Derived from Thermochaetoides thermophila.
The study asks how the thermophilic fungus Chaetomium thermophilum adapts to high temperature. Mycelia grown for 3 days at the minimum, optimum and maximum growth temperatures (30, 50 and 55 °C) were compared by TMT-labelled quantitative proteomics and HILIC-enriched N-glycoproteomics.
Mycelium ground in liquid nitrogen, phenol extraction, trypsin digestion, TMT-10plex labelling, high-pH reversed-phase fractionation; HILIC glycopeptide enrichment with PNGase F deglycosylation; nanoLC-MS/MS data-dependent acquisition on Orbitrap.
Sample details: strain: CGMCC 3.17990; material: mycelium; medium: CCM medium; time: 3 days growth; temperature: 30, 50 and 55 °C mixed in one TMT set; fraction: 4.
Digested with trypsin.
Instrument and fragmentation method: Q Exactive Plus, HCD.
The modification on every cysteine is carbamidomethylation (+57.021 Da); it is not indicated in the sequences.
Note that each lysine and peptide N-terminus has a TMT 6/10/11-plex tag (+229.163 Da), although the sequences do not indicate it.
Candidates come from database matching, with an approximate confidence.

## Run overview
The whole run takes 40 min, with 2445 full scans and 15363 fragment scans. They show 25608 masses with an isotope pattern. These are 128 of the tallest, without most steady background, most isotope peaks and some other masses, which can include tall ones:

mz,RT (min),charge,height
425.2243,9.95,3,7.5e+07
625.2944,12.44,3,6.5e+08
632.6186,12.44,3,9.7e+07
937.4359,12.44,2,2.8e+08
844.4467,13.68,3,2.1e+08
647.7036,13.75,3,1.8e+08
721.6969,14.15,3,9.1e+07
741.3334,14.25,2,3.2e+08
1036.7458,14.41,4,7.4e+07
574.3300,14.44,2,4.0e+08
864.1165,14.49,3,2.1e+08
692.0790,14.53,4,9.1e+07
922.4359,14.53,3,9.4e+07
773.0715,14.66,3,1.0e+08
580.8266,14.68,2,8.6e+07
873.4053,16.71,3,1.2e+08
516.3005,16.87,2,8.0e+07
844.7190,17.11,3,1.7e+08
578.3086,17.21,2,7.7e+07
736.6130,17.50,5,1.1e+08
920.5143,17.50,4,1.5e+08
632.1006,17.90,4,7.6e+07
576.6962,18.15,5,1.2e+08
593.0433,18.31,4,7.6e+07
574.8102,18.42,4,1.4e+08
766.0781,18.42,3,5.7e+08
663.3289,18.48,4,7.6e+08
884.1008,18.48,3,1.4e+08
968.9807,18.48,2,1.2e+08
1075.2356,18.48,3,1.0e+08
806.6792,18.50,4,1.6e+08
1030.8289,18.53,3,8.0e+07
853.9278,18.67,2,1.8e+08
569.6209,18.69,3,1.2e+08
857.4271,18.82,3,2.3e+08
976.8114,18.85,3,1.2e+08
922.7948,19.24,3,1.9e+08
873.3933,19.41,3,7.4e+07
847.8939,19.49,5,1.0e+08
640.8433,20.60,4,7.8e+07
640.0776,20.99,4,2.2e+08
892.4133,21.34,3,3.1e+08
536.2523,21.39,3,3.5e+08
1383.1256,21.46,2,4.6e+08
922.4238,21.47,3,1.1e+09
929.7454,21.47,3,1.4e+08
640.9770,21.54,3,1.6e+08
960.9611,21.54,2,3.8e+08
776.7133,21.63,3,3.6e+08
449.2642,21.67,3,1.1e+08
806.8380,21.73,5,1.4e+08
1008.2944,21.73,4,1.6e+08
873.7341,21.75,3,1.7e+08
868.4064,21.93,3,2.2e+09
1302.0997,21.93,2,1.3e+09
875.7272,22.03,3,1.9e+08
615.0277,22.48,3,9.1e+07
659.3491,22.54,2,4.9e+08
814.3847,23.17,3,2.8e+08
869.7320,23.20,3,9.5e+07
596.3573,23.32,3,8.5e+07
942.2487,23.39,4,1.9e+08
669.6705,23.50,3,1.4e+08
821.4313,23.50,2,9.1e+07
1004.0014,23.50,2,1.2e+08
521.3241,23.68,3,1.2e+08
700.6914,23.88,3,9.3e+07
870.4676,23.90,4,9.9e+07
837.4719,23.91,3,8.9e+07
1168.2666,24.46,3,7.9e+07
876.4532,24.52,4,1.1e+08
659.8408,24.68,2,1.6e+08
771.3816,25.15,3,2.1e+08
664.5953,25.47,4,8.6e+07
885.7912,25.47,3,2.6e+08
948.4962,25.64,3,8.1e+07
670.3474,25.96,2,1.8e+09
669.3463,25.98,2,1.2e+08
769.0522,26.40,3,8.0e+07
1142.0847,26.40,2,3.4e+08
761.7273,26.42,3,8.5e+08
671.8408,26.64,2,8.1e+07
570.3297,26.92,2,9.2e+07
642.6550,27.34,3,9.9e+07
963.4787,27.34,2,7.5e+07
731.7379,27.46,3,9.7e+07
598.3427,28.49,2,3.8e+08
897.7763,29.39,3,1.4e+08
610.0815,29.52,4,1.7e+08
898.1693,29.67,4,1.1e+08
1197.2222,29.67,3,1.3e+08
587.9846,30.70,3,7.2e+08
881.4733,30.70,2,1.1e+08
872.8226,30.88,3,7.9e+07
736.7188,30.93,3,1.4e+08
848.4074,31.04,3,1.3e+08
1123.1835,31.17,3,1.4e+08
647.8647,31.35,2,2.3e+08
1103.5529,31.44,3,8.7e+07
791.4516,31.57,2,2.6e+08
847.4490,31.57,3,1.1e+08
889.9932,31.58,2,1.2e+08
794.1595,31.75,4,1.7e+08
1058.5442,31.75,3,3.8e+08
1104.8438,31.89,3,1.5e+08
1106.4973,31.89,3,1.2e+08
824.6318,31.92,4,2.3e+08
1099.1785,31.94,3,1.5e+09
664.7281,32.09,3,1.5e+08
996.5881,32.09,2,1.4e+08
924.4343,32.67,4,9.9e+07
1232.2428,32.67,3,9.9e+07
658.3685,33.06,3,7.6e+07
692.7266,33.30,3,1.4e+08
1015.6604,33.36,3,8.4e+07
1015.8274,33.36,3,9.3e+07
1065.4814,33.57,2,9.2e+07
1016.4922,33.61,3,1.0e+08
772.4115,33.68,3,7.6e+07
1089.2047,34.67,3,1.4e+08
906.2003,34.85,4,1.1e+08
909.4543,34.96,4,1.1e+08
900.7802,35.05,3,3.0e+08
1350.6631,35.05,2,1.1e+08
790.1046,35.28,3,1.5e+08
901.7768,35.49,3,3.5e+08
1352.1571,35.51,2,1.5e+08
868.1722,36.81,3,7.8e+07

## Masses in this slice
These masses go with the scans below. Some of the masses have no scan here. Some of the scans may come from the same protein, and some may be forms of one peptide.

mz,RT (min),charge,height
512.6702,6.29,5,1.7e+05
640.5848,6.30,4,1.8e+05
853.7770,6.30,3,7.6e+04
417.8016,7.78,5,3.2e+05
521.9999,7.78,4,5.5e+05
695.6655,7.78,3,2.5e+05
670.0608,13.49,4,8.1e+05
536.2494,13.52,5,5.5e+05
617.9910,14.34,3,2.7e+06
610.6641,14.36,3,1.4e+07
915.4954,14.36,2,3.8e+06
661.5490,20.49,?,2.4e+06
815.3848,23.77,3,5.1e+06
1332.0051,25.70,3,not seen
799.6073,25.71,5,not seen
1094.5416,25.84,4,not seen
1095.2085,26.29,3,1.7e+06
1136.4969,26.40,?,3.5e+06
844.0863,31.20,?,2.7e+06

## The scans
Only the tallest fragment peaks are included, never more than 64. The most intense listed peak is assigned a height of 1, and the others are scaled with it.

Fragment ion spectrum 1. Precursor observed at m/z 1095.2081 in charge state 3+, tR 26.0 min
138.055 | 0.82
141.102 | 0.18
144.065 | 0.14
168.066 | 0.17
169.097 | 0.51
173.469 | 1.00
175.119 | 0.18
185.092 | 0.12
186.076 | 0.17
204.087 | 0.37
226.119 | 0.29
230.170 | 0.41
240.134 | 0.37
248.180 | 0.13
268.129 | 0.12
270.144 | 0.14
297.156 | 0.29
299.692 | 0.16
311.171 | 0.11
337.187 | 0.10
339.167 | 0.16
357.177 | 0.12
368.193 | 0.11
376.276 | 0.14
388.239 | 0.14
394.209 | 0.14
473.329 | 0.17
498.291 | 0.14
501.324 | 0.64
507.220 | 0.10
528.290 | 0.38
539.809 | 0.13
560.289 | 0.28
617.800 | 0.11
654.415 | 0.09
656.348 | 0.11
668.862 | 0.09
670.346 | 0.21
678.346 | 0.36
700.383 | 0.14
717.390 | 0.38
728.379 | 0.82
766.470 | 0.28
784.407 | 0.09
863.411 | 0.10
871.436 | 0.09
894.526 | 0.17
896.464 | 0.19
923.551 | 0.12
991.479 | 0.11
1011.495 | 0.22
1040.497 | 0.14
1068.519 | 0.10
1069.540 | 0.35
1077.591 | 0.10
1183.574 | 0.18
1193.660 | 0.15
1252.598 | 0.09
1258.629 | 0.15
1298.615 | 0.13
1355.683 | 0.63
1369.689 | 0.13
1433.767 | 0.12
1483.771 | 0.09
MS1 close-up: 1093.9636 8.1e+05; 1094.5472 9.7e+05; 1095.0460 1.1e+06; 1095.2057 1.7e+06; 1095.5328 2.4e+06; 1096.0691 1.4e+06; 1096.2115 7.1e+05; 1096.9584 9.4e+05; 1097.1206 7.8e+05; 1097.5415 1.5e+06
Ranked matches: {"N(+0.98)GGTPAPAN(+0.98)GTTVLPATSFDNPTSQQPQQR": 0.85}
Annotated peaks: b6+ (728.379), intact tag (230.170), y4+ (528.290), internal APA (240.134), y9+ (1069.540), b4+ (560.289), b9+ (1011.495), b8+ (896.464), y10+ (1183.574), y1+ (175.119), a6+ (700.383), internal TPA (270.144), b13+ (1369.689), y11+ (1298.615), internal PATS (357.177), y5+ (656.348), b10+ (1068.519), internal PAPA (337.187), y6+ (784.407), y7+ (871.436), b12-H2O+ (1252.598)

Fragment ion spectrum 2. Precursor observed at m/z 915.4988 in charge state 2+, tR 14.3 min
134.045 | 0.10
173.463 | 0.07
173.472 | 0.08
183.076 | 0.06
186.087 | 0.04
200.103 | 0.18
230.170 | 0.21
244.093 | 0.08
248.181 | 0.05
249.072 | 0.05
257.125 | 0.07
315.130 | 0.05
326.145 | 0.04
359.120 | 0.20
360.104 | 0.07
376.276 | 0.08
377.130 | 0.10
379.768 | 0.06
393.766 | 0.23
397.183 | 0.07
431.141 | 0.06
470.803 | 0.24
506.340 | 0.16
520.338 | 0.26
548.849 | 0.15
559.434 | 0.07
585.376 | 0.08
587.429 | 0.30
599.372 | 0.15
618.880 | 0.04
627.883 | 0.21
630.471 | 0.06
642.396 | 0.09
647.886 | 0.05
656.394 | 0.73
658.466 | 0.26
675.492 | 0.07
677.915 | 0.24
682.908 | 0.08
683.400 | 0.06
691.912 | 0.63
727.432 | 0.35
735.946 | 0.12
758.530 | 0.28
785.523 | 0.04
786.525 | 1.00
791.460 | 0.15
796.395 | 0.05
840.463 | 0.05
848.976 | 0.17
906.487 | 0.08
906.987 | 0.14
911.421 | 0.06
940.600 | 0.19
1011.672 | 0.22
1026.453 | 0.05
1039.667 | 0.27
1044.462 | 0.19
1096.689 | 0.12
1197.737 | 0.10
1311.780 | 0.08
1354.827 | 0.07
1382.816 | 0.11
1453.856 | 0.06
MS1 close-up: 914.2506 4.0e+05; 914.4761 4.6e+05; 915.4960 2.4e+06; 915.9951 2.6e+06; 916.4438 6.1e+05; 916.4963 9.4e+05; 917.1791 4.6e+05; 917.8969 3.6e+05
Ranked matches: {"KAQPGVGTGGAAQDD": 0.90}
Annotated peaks: b3+ (786.525), b10++ (656.394), b11++ (691.912), b12++ (727.432), b1+ (587.429), a3+ (758.530), b6+ (1039.667), b2+ (658.466), a6+ (1011.672), intact tag (230.170), b9++ (627.883), y3-H2O+ (359.120), b5+ (940.600), y12+ (1044.462), internal AQ (200.103), b14++ (848.976), b13++ (791.460), b7++ (548.849), b8++ (599.372), p-NH3++ (906.987), b7+ (1096.689), b11+ (1382.816), y1+ (134.045), b8+ (1197.737), y3+ (377.130), p-H2O++ (906.487), b11-H2O++ (682.908), b10+ (1311.780), internal QD (244.093), a11+ (1354.827), a1+ (559.434), internal GGAA (257.125), y3-NH3+ (360.104), b12+ (1453.856), b11-NH3++ (683.400), a2+ (630.471), y4-NH3+ (431.141), internal AQD (315.130), b10-NH3++ (647.886), y2+ (249.072), y12-H2O+ (1026.453), b14-NH3++ (840.463), b9-H2O++ (618.880), internal GGA (186.087)

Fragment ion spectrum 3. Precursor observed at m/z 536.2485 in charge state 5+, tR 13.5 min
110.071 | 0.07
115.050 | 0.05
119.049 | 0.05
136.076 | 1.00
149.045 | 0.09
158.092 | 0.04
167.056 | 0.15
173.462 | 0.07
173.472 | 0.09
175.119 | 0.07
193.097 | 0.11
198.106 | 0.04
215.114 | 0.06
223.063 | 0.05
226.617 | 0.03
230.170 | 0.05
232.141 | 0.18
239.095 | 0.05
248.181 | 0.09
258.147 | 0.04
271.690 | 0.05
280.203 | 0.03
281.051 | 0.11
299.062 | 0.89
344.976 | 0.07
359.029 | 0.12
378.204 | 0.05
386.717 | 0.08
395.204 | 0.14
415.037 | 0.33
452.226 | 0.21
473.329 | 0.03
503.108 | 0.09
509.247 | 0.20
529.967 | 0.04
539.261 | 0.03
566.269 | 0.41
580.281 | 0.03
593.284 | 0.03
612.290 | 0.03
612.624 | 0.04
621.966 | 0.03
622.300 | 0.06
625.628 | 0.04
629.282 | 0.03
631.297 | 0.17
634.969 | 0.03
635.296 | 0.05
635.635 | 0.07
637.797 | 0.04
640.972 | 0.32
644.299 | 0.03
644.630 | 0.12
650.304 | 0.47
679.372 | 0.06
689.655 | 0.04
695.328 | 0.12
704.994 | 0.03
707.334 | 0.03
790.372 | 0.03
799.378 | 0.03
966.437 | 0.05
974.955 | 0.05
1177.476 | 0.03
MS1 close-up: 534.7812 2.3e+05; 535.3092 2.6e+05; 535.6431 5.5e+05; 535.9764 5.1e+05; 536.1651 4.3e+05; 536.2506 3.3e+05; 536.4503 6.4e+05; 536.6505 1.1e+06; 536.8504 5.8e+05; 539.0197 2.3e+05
Ranked matches: {"RRDDEEEDRPSYGGGYGGGYGR": 0.99}
Annotated peaks: immonium Y (136.076), b15+++ (650.304), y6+ (566.269), y4+ (452.226), y5+ (509.247), y2+ (232.141), b14+++ (631.297), y3+ (395.204), b4++ (386.717), y1+ (175.119), y2-NH3+ (215.114), b15-NH3++ (966.437), b2++ (271.690), internal GG (115.050), b4-NH3++ (378.204), b15++ (974.955), intact tag (230.170), b13+++ M+1 (612.624), b8++ (637.797), y1-NH3+ (158.092), b4+++ (258.147), y3++ (198.106), b13+++ (612.290), y4++ (226.617), b8-NH3++ (629.282), b7++ (580.281), b9-NH3++ (707.334), b11-NH3++ (799.378), b12+++ (593.284)

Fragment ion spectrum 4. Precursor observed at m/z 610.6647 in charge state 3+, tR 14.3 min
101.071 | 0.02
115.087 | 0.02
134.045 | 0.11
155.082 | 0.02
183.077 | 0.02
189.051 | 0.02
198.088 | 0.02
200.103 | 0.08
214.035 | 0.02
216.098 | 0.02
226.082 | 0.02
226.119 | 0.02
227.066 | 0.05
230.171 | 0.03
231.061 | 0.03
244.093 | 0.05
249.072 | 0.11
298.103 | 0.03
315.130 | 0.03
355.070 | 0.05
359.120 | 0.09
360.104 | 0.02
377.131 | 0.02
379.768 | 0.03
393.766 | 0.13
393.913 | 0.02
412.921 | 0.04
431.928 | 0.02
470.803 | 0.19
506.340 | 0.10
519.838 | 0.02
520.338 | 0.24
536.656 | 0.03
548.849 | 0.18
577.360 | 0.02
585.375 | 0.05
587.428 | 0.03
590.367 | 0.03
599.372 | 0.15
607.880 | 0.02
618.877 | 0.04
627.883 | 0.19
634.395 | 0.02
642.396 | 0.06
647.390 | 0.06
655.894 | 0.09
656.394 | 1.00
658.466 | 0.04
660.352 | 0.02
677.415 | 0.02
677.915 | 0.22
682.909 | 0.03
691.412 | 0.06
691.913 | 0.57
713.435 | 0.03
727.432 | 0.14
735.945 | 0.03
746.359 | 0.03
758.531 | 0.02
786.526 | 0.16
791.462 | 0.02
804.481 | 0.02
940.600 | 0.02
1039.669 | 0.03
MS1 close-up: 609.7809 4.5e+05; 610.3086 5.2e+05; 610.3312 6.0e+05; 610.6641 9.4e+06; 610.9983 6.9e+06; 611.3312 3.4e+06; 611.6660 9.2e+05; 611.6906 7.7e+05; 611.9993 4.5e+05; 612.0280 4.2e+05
Same neutral mass as scan 2, at another charge and at about the same time. The peaks in common include scan 2's b9++, b10++, b11++, b12++, b13++, y1+, y2+ and y3+.
Ranked matches: {"KAQPGVGTGGAAQDD": 0.99}
Annotated peaks: b10++ (656.394), b11++ (691.913), b6++ (520.338), b9++ (627.883), b5++ (470.803), b7++ (548.849), b3+ (786.526), b8++ (599.372), b12++ (727.432), b3++ (393.766), y1+ (134.045), y2+ (249.072), y3-H2O+ (359.120), internal AQ (200.103), b10-H2O++ (647.390), internal QD (244.093), b9-H2O++ (618.877), b2+ (658.466), y2-H2O+ (231.061), b1+ (587.428), intact tag (230.171), b11-H2O++ (682.909), b6+ (1039.669), internal AQD (315.130), b8-H2O++ (590.367), internal QP (226.119), b5+ (940.600), y3-NH3+ (360.104), b13++ (791.462), a3+ (758.531), y3+ (377.131), immonium Q (101.071), internal GTG (216.098), internal GTG-H2O (198.088), internal PG (155.082)

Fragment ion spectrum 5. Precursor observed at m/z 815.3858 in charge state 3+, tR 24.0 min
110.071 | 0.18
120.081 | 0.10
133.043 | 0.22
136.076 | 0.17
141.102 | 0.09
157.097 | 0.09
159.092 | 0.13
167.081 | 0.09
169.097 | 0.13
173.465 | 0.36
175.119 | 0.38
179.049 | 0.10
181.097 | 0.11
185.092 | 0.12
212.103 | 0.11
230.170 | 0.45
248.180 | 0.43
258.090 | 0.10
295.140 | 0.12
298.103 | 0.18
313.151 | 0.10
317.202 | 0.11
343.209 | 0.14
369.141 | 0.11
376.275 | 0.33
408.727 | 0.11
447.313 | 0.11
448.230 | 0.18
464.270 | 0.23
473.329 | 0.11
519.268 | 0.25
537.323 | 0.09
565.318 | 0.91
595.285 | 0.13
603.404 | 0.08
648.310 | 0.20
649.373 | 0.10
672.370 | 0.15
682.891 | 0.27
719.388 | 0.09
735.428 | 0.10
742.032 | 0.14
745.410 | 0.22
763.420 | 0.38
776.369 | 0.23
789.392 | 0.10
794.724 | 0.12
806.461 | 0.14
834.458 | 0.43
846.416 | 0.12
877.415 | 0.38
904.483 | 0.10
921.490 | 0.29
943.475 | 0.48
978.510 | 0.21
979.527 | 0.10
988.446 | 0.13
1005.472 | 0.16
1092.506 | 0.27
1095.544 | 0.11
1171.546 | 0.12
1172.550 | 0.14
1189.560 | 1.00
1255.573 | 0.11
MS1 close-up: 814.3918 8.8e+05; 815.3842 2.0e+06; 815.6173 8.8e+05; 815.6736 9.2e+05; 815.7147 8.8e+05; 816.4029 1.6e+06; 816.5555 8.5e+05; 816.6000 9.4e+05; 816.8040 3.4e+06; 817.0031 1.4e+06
Ranked matches: no confident match

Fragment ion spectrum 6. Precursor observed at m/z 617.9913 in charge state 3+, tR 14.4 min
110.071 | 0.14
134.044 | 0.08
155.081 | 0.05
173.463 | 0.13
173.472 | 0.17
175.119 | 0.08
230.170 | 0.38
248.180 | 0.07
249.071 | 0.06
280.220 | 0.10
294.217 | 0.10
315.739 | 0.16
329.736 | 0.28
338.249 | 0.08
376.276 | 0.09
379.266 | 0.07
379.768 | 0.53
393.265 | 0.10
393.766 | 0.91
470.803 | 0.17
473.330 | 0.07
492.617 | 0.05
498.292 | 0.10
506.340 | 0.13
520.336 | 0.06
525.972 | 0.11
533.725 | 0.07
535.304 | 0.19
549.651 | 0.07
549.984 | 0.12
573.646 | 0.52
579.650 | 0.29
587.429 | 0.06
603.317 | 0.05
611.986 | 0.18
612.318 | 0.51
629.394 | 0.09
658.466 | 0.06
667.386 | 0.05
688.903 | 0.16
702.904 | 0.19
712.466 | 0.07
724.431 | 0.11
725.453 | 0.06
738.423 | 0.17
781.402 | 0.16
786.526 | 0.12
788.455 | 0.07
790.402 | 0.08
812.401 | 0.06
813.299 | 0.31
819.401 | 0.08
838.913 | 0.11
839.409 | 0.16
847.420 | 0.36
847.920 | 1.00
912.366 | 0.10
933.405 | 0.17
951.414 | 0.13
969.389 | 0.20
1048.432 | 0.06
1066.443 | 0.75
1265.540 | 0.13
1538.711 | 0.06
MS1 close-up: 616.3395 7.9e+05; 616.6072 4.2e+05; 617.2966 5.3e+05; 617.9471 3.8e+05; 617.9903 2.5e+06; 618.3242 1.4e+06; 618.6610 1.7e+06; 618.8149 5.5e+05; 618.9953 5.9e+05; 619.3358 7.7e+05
Ranked matches: not identified

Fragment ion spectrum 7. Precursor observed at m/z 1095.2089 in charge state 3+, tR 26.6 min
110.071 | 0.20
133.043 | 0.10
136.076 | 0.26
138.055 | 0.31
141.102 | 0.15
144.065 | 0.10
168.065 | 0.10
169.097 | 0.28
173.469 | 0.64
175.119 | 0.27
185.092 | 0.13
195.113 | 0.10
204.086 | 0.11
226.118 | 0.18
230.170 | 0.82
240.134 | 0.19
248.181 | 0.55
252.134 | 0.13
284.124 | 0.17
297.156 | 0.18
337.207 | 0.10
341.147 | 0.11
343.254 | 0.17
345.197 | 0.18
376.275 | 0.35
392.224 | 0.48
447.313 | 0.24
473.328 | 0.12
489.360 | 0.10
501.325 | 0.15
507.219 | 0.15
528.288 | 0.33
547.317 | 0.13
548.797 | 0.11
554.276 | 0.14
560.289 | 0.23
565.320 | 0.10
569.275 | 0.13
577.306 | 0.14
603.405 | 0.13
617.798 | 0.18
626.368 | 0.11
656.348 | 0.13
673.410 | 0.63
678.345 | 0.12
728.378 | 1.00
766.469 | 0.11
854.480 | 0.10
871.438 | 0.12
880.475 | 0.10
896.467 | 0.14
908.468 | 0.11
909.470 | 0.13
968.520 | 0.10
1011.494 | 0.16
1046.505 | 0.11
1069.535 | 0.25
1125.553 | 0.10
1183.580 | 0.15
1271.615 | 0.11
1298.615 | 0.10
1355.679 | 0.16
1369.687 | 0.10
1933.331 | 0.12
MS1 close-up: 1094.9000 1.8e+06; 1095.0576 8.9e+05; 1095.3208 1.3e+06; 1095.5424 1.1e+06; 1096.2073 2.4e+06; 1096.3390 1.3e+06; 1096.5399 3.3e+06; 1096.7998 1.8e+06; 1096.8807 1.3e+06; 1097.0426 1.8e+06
Same precursor as scan 1. Shared peaks include scan 1's b13+, y1+, y4+, y5+, y7+, y9+, y10+ and y11+.
Ranked matches: {"N(+0.98)GGTPAPAN(+0.98)GTTVLPATSFDNPTSQQPQQR": 0.90}
Annotated peaks: b6+ (728.378), intact tag (230.170), y4+ (528.288), y1+ (175.119), y9+ (1069.535), b4+ (560.289), internal APA (240.134), b1+ (345.197), internal PAN(+0.98) (284.124), b9+ (1011.494), y10+ (1183.580), b8+ (896.467), y5+ (656.348), y7+ (871.438), internal PAN(+0.98)G (341.147), y11+ (1298.615), b13+ (1369.687)

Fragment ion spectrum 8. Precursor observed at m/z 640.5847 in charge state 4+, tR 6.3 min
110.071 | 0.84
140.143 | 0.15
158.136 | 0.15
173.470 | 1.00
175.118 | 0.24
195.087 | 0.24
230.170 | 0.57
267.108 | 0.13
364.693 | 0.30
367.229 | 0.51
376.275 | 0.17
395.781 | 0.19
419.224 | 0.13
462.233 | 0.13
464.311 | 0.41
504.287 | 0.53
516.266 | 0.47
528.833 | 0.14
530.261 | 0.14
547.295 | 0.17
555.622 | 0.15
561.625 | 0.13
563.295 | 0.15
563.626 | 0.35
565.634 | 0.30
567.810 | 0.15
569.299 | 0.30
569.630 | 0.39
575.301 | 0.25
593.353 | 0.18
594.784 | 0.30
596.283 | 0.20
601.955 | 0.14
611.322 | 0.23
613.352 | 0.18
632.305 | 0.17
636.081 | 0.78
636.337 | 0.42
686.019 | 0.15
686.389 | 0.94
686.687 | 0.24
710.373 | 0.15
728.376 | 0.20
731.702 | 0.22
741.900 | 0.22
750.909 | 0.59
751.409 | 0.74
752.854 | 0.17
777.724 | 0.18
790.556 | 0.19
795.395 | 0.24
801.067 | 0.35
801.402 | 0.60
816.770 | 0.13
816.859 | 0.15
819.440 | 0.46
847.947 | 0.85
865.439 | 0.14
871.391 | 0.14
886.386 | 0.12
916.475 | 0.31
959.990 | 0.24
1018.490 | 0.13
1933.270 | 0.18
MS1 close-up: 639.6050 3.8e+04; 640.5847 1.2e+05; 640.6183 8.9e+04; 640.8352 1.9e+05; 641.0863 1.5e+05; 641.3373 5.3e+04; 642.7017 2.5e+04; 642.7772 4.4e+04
Ranked matches: {"HHHSHGHEGEEEHGKK": 0.99}
Annotated peaks: y8++ (686.389), y11++ (847.947), immonium H (110.071), p-H2O++++ (636.081), y9++ M+1 (751.409), y9++ (750.909), intact tag (230.170), b2+ (504.287), b1+ (367.229), y10++ (819.440), p-H2O++++ M+1 (636.337), y4++ (464.311), y12++ (916.475), b4++ (364.693), y11+++ (565.634), b8++ (594.784), internal HG (195.087), y13++ (959.990), y12+++ (611.322), y15+++ (731.702), y9-H2O++ (741.900), b4+ (728.376), y3+ (790.556), y3++ (395.781), a3+ (613.352), y6++ (593.353), y1+ (376.275), b4-H2O+ (710.373), b12++ (816.859), y14+++ (686.019), b7++ (530.261), b5+ (865.439), y5++ (528.833), internal HE (267.108)

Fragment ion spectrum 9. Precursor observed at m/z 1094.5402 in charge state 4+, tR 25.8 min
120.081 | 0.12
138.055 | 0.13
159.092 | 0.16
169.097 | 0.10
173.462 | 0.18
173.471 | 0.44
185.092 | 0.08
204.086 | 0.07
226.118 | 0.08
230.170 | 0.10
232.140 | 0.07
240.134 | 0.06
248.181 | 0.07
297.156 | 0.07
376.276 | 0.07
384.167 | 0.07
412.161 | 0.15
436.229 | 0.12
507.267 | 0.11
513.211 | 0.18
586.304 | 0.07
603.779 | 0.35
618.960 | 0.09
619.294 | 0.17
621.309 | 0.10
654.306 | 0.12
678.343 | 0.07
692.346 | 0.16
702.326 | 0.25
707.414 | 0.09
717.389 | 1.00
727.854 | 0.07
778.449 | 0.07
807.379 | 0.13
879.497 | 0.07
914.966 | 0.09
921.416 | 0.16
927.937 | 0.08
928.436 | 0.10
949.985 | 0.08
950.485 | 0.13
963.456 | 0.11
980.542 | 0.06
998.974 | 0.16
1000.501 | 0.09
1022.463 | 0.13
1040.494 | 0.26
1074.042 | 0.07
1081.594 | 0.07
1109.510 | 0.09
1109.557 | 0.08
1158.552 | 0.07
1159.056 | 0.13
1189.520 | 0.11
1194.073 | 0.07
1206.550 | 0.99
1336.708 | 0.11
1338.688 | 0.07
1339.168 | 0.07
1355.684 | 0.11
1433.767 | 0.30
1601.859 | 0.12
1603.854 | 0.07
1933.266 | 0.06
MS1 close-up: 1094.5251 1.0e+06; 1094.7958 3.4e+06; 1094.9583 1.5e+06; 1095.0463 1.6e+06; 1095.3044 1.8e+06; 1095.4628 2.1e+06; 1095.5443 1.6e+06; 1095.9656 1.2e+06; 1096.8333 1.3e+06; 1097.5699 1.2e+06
Ranked matches: {"DGSSGS(+79.97)PAKEGSANAAATFAATTGQPAPPSATTTATETK": 0.65, "DGSS(+79.97)GSPAKEGSANAAATFAATTGQPAPPSATTTATETK": 0.15, "DGS(+79.97)SGSPAKEGSANAAATFAATTGQPAPPSATTTATETK": 0.10}
Same sequence; the site is what is uncertain.
Annotated peaks (top candidate): y12++ (717.389), y12+ (1433.767), b18-H2O++ (1040.494), b6-H3PO4+ (702.326), b17++ (998.974), b17-H3PO4++ M+1 (950.485), b20++ M+1 (1159.056), immonium F (120.081), y14+ (1601.859), y11+ (1336.708), b16++ (963.456), b15++ M+1 (928.436), intact tag (230.170), b18-H3PO4++ (1000.501), y4+ (707.414), b20-H3PO4++ (1109.557), b17-H3PO4++ (949.985), b15++ (927.937), y8+ (1081.594), y1+ (376.276), b19-H3PO4++ (1074.042), b21++ (1194.073), y5+ (778.449), internal QPA (297.156), b20++ (1158.552), y6+ (879.497), b10++ (727.854), y7+ (980.542)

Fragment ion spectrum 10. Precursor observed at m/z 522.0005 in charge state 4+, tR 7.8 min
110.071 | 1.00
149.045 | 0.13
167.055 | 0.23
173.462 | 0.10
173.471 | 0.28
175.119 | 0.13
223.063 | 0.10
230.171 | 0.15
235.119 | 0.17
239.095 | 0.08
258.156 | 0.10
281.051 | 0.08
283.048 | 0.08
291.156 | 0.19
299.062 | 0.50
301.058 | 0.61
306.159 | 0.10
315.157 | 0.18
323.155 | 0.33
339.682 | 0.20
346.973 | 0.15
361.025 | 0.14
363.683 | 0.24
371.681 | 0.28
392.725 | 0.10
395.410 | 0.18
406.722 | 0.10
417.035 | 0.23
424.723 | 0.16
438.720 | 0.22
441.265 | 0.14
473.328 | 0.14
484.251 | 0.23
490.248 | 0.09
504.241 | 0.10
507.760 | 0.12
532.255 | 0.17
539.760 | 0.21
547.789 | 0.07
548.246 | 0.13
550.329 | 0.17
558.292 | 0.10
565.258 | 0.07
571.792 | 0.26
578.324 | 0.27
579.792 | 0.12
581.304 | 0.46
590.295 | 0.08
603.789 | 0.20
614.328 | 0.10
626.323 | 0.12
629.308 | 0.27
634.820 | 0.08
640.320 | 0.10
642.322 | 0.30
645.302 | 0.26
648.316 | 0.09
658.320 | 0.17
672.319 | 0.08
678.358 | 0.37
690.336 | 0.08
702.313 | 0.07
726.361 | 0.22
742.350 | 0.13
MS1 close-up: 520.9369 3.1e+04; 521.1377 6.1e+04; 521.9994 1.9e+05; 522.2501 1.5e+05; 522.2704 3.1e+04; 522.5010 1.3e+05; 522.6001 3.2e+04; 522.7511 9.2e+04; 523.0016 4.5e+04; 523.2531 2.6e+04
Ranked matches: {"M(+15.99)QHPHMAQHPPPEM(+15.99)R": 0.95}
Annotated peaks: immonium H (110.071), y5-CH4SO+ (581.304), y6-CH4SO+ (678.358), y5++ (323.155), b3+ (642.322), y6++ (371.681), b3-CH4SO+ (578.324), y5+ (645.302), y4-CH4SO+ (484.251), b5++ (438.720), b7++ (539.760), b8++ (603.789), y6-CH4SO++ (339.682), y5-CH4SO++ (291.156), intact tag (230.171), b2-CH4SO+ (441.265), y4+ (548.246), y6+ (742.350), y1+ (175.119), a3+ (614.328), y2-CH4SO+ (258.156), b6++ (504.241), b9++ (672.319), internal PHMAQH (702.313), internal PHMAQ (565.258)

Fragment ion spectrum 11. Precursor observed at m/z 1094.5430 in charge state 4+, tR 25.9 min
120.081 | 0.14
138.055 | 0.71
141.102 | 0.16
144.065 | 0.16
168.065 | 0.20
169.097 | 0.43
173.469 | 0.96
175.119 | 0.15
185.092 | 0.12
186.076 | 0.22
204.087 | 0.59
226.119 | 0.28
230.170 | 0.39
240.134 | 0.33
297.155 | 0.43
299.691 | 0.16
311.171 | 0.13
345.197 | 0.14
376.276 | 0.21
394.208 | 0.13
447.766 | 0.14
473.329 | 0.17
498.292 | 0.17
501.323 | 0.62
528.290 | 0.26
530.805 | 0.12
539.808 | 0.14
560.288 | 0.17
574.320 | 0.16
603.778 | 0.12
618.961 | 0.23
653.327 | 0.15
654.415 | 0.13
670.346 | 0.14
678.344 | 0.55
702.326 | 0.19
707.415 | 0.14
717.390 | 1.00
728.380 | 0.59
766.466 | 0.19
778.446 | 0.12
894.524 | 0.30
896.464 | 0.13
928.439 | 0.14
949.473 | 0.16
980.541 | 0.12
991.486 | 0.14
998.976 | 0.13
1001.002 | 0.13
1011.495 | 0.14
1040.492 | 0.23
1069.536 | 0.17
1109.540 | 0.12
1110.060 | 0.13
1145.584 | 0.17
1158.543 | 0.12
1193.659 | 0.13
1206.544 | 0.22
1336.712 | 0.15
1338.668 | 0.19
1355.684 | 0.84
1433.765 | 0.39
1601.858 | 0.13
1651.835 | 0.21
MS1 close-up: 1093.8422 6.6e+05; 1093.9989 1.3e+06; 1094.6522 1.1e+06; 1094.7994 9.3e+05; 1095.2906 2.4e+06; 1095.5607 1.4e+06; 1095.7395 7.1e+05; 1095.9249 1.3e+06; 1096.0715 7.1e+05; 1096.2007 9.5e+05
Ranked matches: {"DGSSGS(+79.97)PAKEGSANAAATFAATTGQPAPPSATTTATETK": 0.50, "DGSS(+79.97)GSPAKEGSANAAATFAATTGQPAPPSATTTATETK": 0.15, "DGS(+79.97)SGSPAKEGSANAAATFAATTGQPAPPSATTTATETK": 0.15}
Same sequence; the site is what is uncertain.
Annotated peaks (top candidate): y12++ (717.390), internal QPA (297.155), y12+ (1433.765), intact tag (230.170), b18-H2O++ (1040.492), y1+ (376.276), b6-H3PO4+ (702.326), b25-H3PO4++ (1338.668), y11+ (1336.712), immonium F (120.081), y4+ (707.415), b1+ (345.197), b17++ (998.976), y14+ (1601.858), internal QPAP (394.208), b20++ (1158.543), y7+ (980.541), y5+ (778.446)

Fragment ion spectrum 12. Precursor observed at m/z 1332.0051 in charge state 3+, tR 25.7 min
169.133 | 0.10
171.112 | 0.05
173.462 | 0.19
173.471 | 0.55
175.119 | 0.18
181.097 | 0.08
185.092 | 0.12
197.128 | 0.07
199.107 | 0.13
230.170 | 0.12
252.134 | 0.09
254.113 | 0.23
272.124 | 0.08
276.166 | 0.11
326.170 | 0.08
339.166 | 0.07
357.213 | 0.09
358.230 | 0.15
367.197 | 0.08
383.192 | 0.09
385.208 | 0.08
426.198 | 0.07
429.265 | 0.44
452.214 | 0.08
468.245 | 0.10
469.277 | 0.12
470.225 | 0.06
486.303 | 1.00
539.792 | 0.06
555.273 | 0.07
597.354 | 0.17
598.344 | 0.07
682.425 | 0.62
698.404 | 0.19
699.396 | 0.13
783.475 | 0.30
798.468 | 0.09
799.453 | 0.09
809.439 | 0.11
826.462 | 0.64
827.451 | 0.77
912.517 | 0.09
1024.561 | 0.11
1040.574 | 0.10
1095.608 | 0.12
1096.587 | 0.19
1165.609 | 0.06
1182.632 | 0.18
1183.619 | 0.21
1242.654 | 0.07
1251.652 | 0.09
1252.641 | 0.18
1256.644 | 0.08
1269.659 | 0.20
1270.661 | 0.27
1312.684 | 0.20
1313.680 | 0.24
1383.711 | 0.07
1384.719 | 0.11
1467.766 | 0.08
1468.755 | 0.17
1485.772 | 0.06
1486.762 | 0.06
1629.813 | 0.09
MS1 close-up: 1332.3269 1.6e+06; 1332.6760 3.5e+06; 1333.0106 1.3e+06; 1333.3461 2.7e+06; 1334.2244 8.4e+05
Ranked matches: {"QAPATQPTASSPTPSSITSPVEGSTAGSQ(+0.98)QETPVPLTR": 0.90}
Annotated peaks: y4+ (486.303), b6+ (826.462), y6+ (682.425), b2+ (429.265), y7+ (783.475), b11+ M+1 (1270.661), y12+ (1313.680), internal SSP-H2O (254.113), b11+ (1269.659), b5+ (698.404), y1+ (175.119), b11-NH3+ (1252.641), b10+ (1182.632), b4+ (597.354), b1+ (358.230), internal PT (199.107), y4-NH3+ (469.277), b9+ (1095.608), intact tag (230.170), internal SP (185.092), b8+ (1024.561), y13+ (1384.719), b6-NH3+ (809.439), y2+ (276.166), internal PV-CO (169.133), y9+ (1040.574), a6+ (798.468), internal SPTP (383.192), y16+ (1629.813), y8+ (912.517), b11-H2O+ (1251.652), internal PVE (326.170), internal PT-H2O (181.097), internal SSP (272.124), b13+ (1467.766), internal PSSI (385.208), y11+ (1256.644), internal PV (197.128), b10-NH3+ (1165.609), y14+ (1485.772), internal PTPSS (470.225), internal PT-CO (171.112)

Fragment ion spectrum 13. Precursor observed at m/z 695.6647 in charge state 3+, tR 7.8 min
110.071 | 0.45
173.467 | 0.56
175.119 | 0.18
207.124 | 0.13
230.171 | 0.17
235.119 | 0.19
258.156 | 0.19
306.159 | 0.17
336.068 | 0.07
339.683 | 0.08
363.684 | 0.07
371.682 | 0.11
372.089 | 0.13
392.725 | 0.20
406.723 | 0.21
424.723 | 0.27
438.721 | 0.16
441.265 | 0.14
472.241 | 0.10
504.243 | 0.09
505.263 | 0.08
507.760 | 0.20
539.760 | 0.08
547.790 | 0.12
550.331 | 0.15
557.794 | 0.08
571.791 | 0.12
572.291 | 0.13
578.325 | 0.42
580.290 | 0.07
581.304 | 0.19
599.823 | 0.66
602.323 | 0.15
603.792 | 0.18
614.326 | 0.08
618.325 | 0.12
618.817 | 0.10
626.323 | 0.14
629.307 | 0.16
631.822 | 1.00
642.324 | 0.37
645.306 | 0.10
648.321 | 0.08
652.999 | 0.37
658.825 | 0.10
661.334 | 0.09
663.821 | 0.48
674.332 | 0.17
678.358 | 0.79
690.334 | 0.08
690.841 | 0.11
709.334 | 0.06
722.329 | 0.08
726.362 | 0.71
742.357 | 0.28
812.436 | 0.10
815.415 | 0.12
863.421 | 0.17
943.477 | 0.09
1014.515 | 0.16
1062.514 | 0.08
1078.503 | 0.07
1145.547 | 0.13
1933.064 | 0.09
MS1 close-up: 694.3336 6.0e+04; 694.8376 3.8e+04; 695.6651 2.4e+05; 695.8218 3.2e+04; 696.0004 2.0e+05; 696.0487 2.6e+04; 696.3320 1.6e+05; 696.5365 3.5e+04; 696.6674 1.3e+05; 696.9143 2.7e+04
The same neutral mass as scan 10, in a different charge state and at about the same time. A modification may sit on another residue here, which would move the fragments between the two sites. Shared peaks include scan 10's b3+, b5++ and y1+.
Ranked matches: {"M(+15.99)QHPHM(+15.99)AQHPPPEMR": 0.99}
Annotated peaks: y6+ (726.362), immonium H (110.071), b3-CH4SO+ (578.325), b3+ (642.324), y1+ (175.119), y7+ (863.421), y2+ (306.159), intact tag (230.171), p-CH4SO+++ (674.332), y5+ (629.307), b5++ (438.721), b2-CH4SO+ (441.265), y10-CH4SO+ (1145.547), y12-CH4SO++ M+1 (690.841), b5-CH4SO+ (812.436), y12-CH4SO++ (690.334), y9+ (1062.514), b2+ (505.263), a3+ (614.326), y12++ (722.329), y6++ (363.684), y6-NH3+ (709.334)

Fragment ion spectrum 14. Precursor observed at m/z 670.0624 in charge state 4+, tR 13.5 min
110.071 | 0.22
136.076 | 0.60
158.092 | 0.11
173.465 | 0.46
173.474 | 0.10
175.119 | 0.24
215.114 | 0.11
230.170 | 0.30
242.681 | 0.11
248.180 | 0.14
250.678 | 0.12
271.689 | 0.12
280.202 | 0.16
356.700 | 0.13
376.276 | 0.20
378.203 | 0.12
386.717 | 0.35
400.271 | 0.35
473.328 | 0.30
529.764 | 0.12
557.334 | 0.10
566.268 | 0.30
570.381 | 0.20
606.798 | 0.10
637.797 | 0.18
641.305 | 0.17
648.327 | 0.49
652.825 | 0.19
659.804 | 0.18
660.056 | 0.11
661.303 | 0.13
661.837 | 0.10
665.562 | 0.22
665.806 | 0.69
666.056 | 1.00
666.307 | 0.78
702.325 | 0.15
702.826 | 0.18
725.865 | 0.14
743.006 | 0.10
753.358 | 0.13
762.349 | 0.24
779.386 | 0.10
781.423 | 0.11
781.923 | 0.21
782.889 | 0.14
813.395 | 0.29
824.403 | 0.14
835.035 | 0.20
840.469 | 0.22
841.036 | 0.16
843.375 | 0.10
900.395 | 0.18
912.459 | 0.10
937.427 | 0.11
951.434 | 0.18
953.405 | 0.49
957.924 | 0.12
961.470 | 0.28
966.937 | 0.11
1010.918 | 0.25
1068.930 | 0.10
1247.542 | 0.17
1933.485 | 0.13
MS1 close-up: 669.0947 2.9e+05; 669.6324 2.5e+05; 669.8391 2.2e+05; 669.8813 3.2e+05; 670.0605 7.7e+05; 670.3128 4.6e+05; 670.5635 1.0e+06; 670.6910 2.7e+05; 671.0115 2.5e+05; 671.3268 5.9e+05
Same neutral mass as scan 3, in a different charge state and at about the same time. Recurring here: that scan's b2++, b4++, b8++, y1+ and y6+.
Ranked matches: {"RRDDEEEDRPSYGGGYGGGYGR": 0.90}
Annotated peaks: p-NH3++++ M+1 (666.056), p-NH3++++ M+2 (666.307), p-NH3++++ (665.806), immonium Y (136.076), y18++ (953.405), b4++ (386.717), y6+ (566.268), intact tag (230.170), y19++ (1010.918), y1+ (175.119), p-H2O++++ (665.562), b21+++ (835.035), y14++ M+1 (702.826), y10+ (900.395), b8++ (637.797), y13+ (1247.542), y14++ (702.325), b4-NH3++ (378.203), b2++ (271.689), b14-H2O++ (937.427), y1-NH3+ (158.092), y2-NH3+ (215.114), y9+ (843.375)

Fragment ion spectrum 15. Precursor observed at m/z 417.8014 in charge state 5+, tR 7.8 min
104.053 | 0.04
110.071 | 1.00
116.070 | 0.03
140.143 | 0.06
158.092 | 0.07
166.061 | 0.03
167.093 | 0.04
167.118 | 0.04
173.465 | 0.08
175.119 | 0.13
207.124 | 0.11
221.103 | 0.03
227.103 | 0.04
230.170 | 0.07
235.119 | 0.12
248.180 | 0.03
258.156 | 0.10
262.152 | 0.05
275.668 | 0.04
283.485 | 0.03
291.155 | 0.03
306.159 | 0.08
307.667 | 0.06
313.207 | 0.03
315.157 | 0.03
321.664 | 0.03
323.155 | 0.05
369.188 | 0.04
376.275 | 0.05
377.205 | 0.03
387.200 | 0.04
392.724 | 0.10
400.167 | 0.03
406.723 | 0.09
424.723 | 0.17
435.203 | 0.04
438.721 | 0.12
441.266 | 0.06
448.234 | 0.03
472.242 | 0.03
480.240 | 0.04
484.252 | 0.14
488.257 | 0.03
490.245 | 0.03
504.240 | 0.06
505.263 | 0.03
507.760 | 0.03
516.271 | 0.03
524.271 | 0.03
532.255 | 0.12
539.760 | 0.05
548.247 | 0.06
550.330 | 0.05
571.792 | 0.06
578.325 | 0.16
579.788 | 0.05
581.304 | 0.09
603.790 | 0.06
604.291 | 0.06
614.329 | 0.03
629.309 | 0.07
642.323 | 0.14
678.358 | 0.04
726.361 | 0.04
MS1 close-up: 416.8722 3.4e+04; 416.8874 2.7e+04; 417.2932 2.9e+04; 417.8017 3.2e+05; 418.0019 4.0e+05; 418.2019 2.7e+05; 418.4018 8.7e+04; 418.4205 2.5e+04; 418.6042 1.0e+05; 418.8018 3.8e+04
Same neutral mass as scan 13, in a different charge state and at about the same time. The peaks in common include scan 13's b2+, b3+, b5++, y1+, y2+, y5+ and y6+.
Ranked matches: {"M(+15.99)QHPHM(+15.99)AQHPPPEMR": 0.80, "M(+15.99)QHPHMAQH(+15.99)PPPEMR": 0.15}
Same sequence; the site is what is uncertain.
Annotated peaks (top candidate): immonium H (110.071), b3-CH4SO+ (578.325), b3+ (642.323), y1+ (175.119), y4+ (532.255), b5++ (438.721), internal HP (235.119), internal HP-CO (207.124), y2+ (306.159), y5+ (629.309), intact tag (230.170), y1-NH3+ (158.092), b2-CH4SO+ (441.266), y6+ (726.361), y3+ (435.203), immonium M (104.053), internal PE (227.103), a3+ (614.329), y5++ (315.157), b2+ (505.263), b1+ (377.205), b3++ (321.664)

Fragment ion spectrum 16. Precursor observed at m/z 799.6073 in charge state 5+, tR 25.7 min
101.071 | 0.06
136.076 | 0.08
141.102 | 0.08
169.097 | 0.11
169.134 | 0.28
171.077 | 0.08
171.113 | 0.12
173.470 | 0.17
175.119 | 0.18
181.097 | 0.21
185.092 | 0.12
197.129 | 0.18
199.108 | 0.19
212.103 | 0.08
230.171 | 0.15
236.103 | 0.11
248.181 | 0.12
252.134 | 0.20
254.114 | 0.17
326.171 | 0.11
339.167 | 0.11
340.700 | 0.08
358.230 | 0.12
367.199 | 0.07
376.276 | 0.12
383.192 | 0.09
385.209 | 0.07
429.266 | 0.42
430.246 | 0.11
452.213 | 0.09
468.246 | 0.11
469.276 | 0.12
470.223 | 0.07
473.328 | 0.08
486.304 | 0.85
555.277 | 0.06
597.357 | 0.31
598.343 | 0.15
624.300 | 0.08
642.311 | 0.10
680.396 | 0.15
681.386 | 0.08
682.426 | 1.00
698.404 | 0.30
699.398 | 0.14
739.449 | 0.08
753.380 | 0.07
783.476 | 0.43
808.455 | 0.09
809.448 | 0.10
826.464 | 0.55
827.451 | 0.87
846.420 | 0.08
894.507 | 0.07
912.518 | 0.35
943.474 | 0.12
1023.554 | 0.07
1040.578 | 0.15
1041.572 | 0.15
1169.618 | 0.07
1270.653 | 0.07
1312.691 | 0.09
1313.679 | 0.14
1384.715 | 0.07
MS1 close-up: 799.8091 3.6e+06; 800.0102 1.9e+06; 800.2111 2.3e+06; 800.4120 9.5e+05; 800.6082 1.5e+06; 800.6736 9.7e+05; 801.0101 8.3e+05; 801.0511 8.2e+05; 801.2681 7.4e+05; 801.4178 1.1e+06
Same neutral mass as scan 12, in a different charge state and at about the same time. The peaks in common include that scan's y1+, y4+, y6+, y7+, y8+, y9+, y12+ and y13+.
Ranked matches: {"QAPATQPTASSPTPSSITSPVEGSTAGSQ(+0.98)QETPVPLTR": 0.75, "QAPATQPTASSPTPSSITSPVEGSTAGSQQ(+0.98)ETPVPLTR": 0.10}
Same sequence; the site is what is uncertain.
Annotated peaks (top candidate): y6+ (682.426), y4+ (486.304), b6+ (826.464), y7+ (783.476), b2+ (429.266), y8+ (912.518), b4+ (597.357), b5+ (698.404), internal PV-CO (169.134), internal PT-H2O (181.097), internal PT (199.108), internal PV (197.129), y1+ (175.119), b5-H2O+ (680.396), y9+ (1040.578), intact tag (230.171), y12+ (1313.679), internal SP (185.092), internal PT-CO (171.113), y4-NH3+ (469.276), b1+ (358.230), internal AP (169.097), internal PVE (326.171), b6-H2O+ (808.455), internal SPTP (383.192), internal AP-CO (141.102), y9-NH3+ (1023.554), internal PTPSS (470.223), y13+ (1384.715), internal PSSI (385.209), y8-H2O+ (894.507), y10+ (1169.618), immonium Q (101.071)

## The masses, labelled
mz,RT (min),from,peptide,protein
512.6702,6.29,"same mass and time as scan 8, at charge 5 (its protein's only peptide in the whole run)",HHHSHGHEGEEEHGKK,Ysc84 actin-binding domain-containing protein (G0S3A4) (rests on one peptide)
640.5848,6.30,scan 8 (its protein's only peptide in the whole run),HHHSHGHEGEEEHGKK,Ysc84 actin-binding domain-containing protein (G0S3A4) (rests on one peptide)
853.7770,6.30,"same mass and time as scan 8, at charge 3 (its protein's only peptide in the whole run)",HHHSHGHEGEEEHGKK,Ysc84 actin-binding domain-containing protein (G0S3A4) (rests on one peptide)
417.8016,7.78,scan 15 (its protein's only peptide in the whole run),M(+15.99)QHPHM(+15.99)AQHPPPEMR (site uncertain),LsmAD domain-containing protein (G0S224) (rests on one peptide)
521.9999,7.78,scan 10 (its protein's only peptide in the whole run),M(+15.99)QHPHMAQHPPPEM(+15.99)R,LsmAD domain-containing protein (G0S224) (rests on one peptide)
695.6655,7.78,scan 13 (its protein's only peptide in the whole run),M(+15.99)QHPHM(+15.99)AQHPPPEMR,LsmAD domain-containing protein (G0S224) (rests on one peptide)
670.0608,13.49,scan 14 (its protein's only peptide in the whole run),RRDDEEEDRPSYGGGYGGGYGR,Uncharacterized protein (G0SF23) (rests on one peptide)
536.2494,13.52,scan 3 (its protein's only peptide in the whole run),RRDDEEEDRPSYGGGYGGGYGR,Uncharacterized protein (G0SF23) (rests on one peptide)
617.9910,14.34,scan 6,unknown,-
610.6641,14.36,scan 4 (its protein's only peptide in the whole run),KAQPGVGTGGAAQDD,T-complex protein 1 subunit gamma (G0RZC0) (rests on one peptide)
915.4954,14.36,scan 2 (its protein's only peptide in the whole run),KAQPGVGTGGAAQDD,T-complex protein 1 subunit gamma (G0RZC0) (rests on one peptide)
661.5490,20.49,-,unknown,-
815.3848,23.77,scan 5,unknown,-
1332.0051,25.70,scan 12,QAPATQPTASSPTPSSITSPVEGSTAGSQ(+0.98)QETPVPLTR,Dihydrolipoamide acetyltransferase component of pyruvate dehydrogenase complex (G0S0D3)
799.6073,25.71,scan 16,QAPATQPTASSPTPSSITSPVEGSTAGSQ(+0.98)QETPVPLTR (site uncertain),Dihydrolipoamide acetyltransferase component of pyruvate dehydrogenase complex (G0S0D3)
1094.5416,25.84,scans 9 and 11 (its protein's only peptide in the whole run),DGSSGS(+79.97)PAKEGSANAAATFAATTGQPAPPSATTTATETK (site uncertain),Translocation protein SEC62 (G0S8L3) (rests on one peptide)
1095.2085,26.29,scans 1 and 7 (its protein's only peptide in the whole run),N(+0.98)GGTPAPAN(+0.98)GTTVLPATSFDNPTSQQPQQR,Putative actin-related protein (G0S519) (rests on one peptide)
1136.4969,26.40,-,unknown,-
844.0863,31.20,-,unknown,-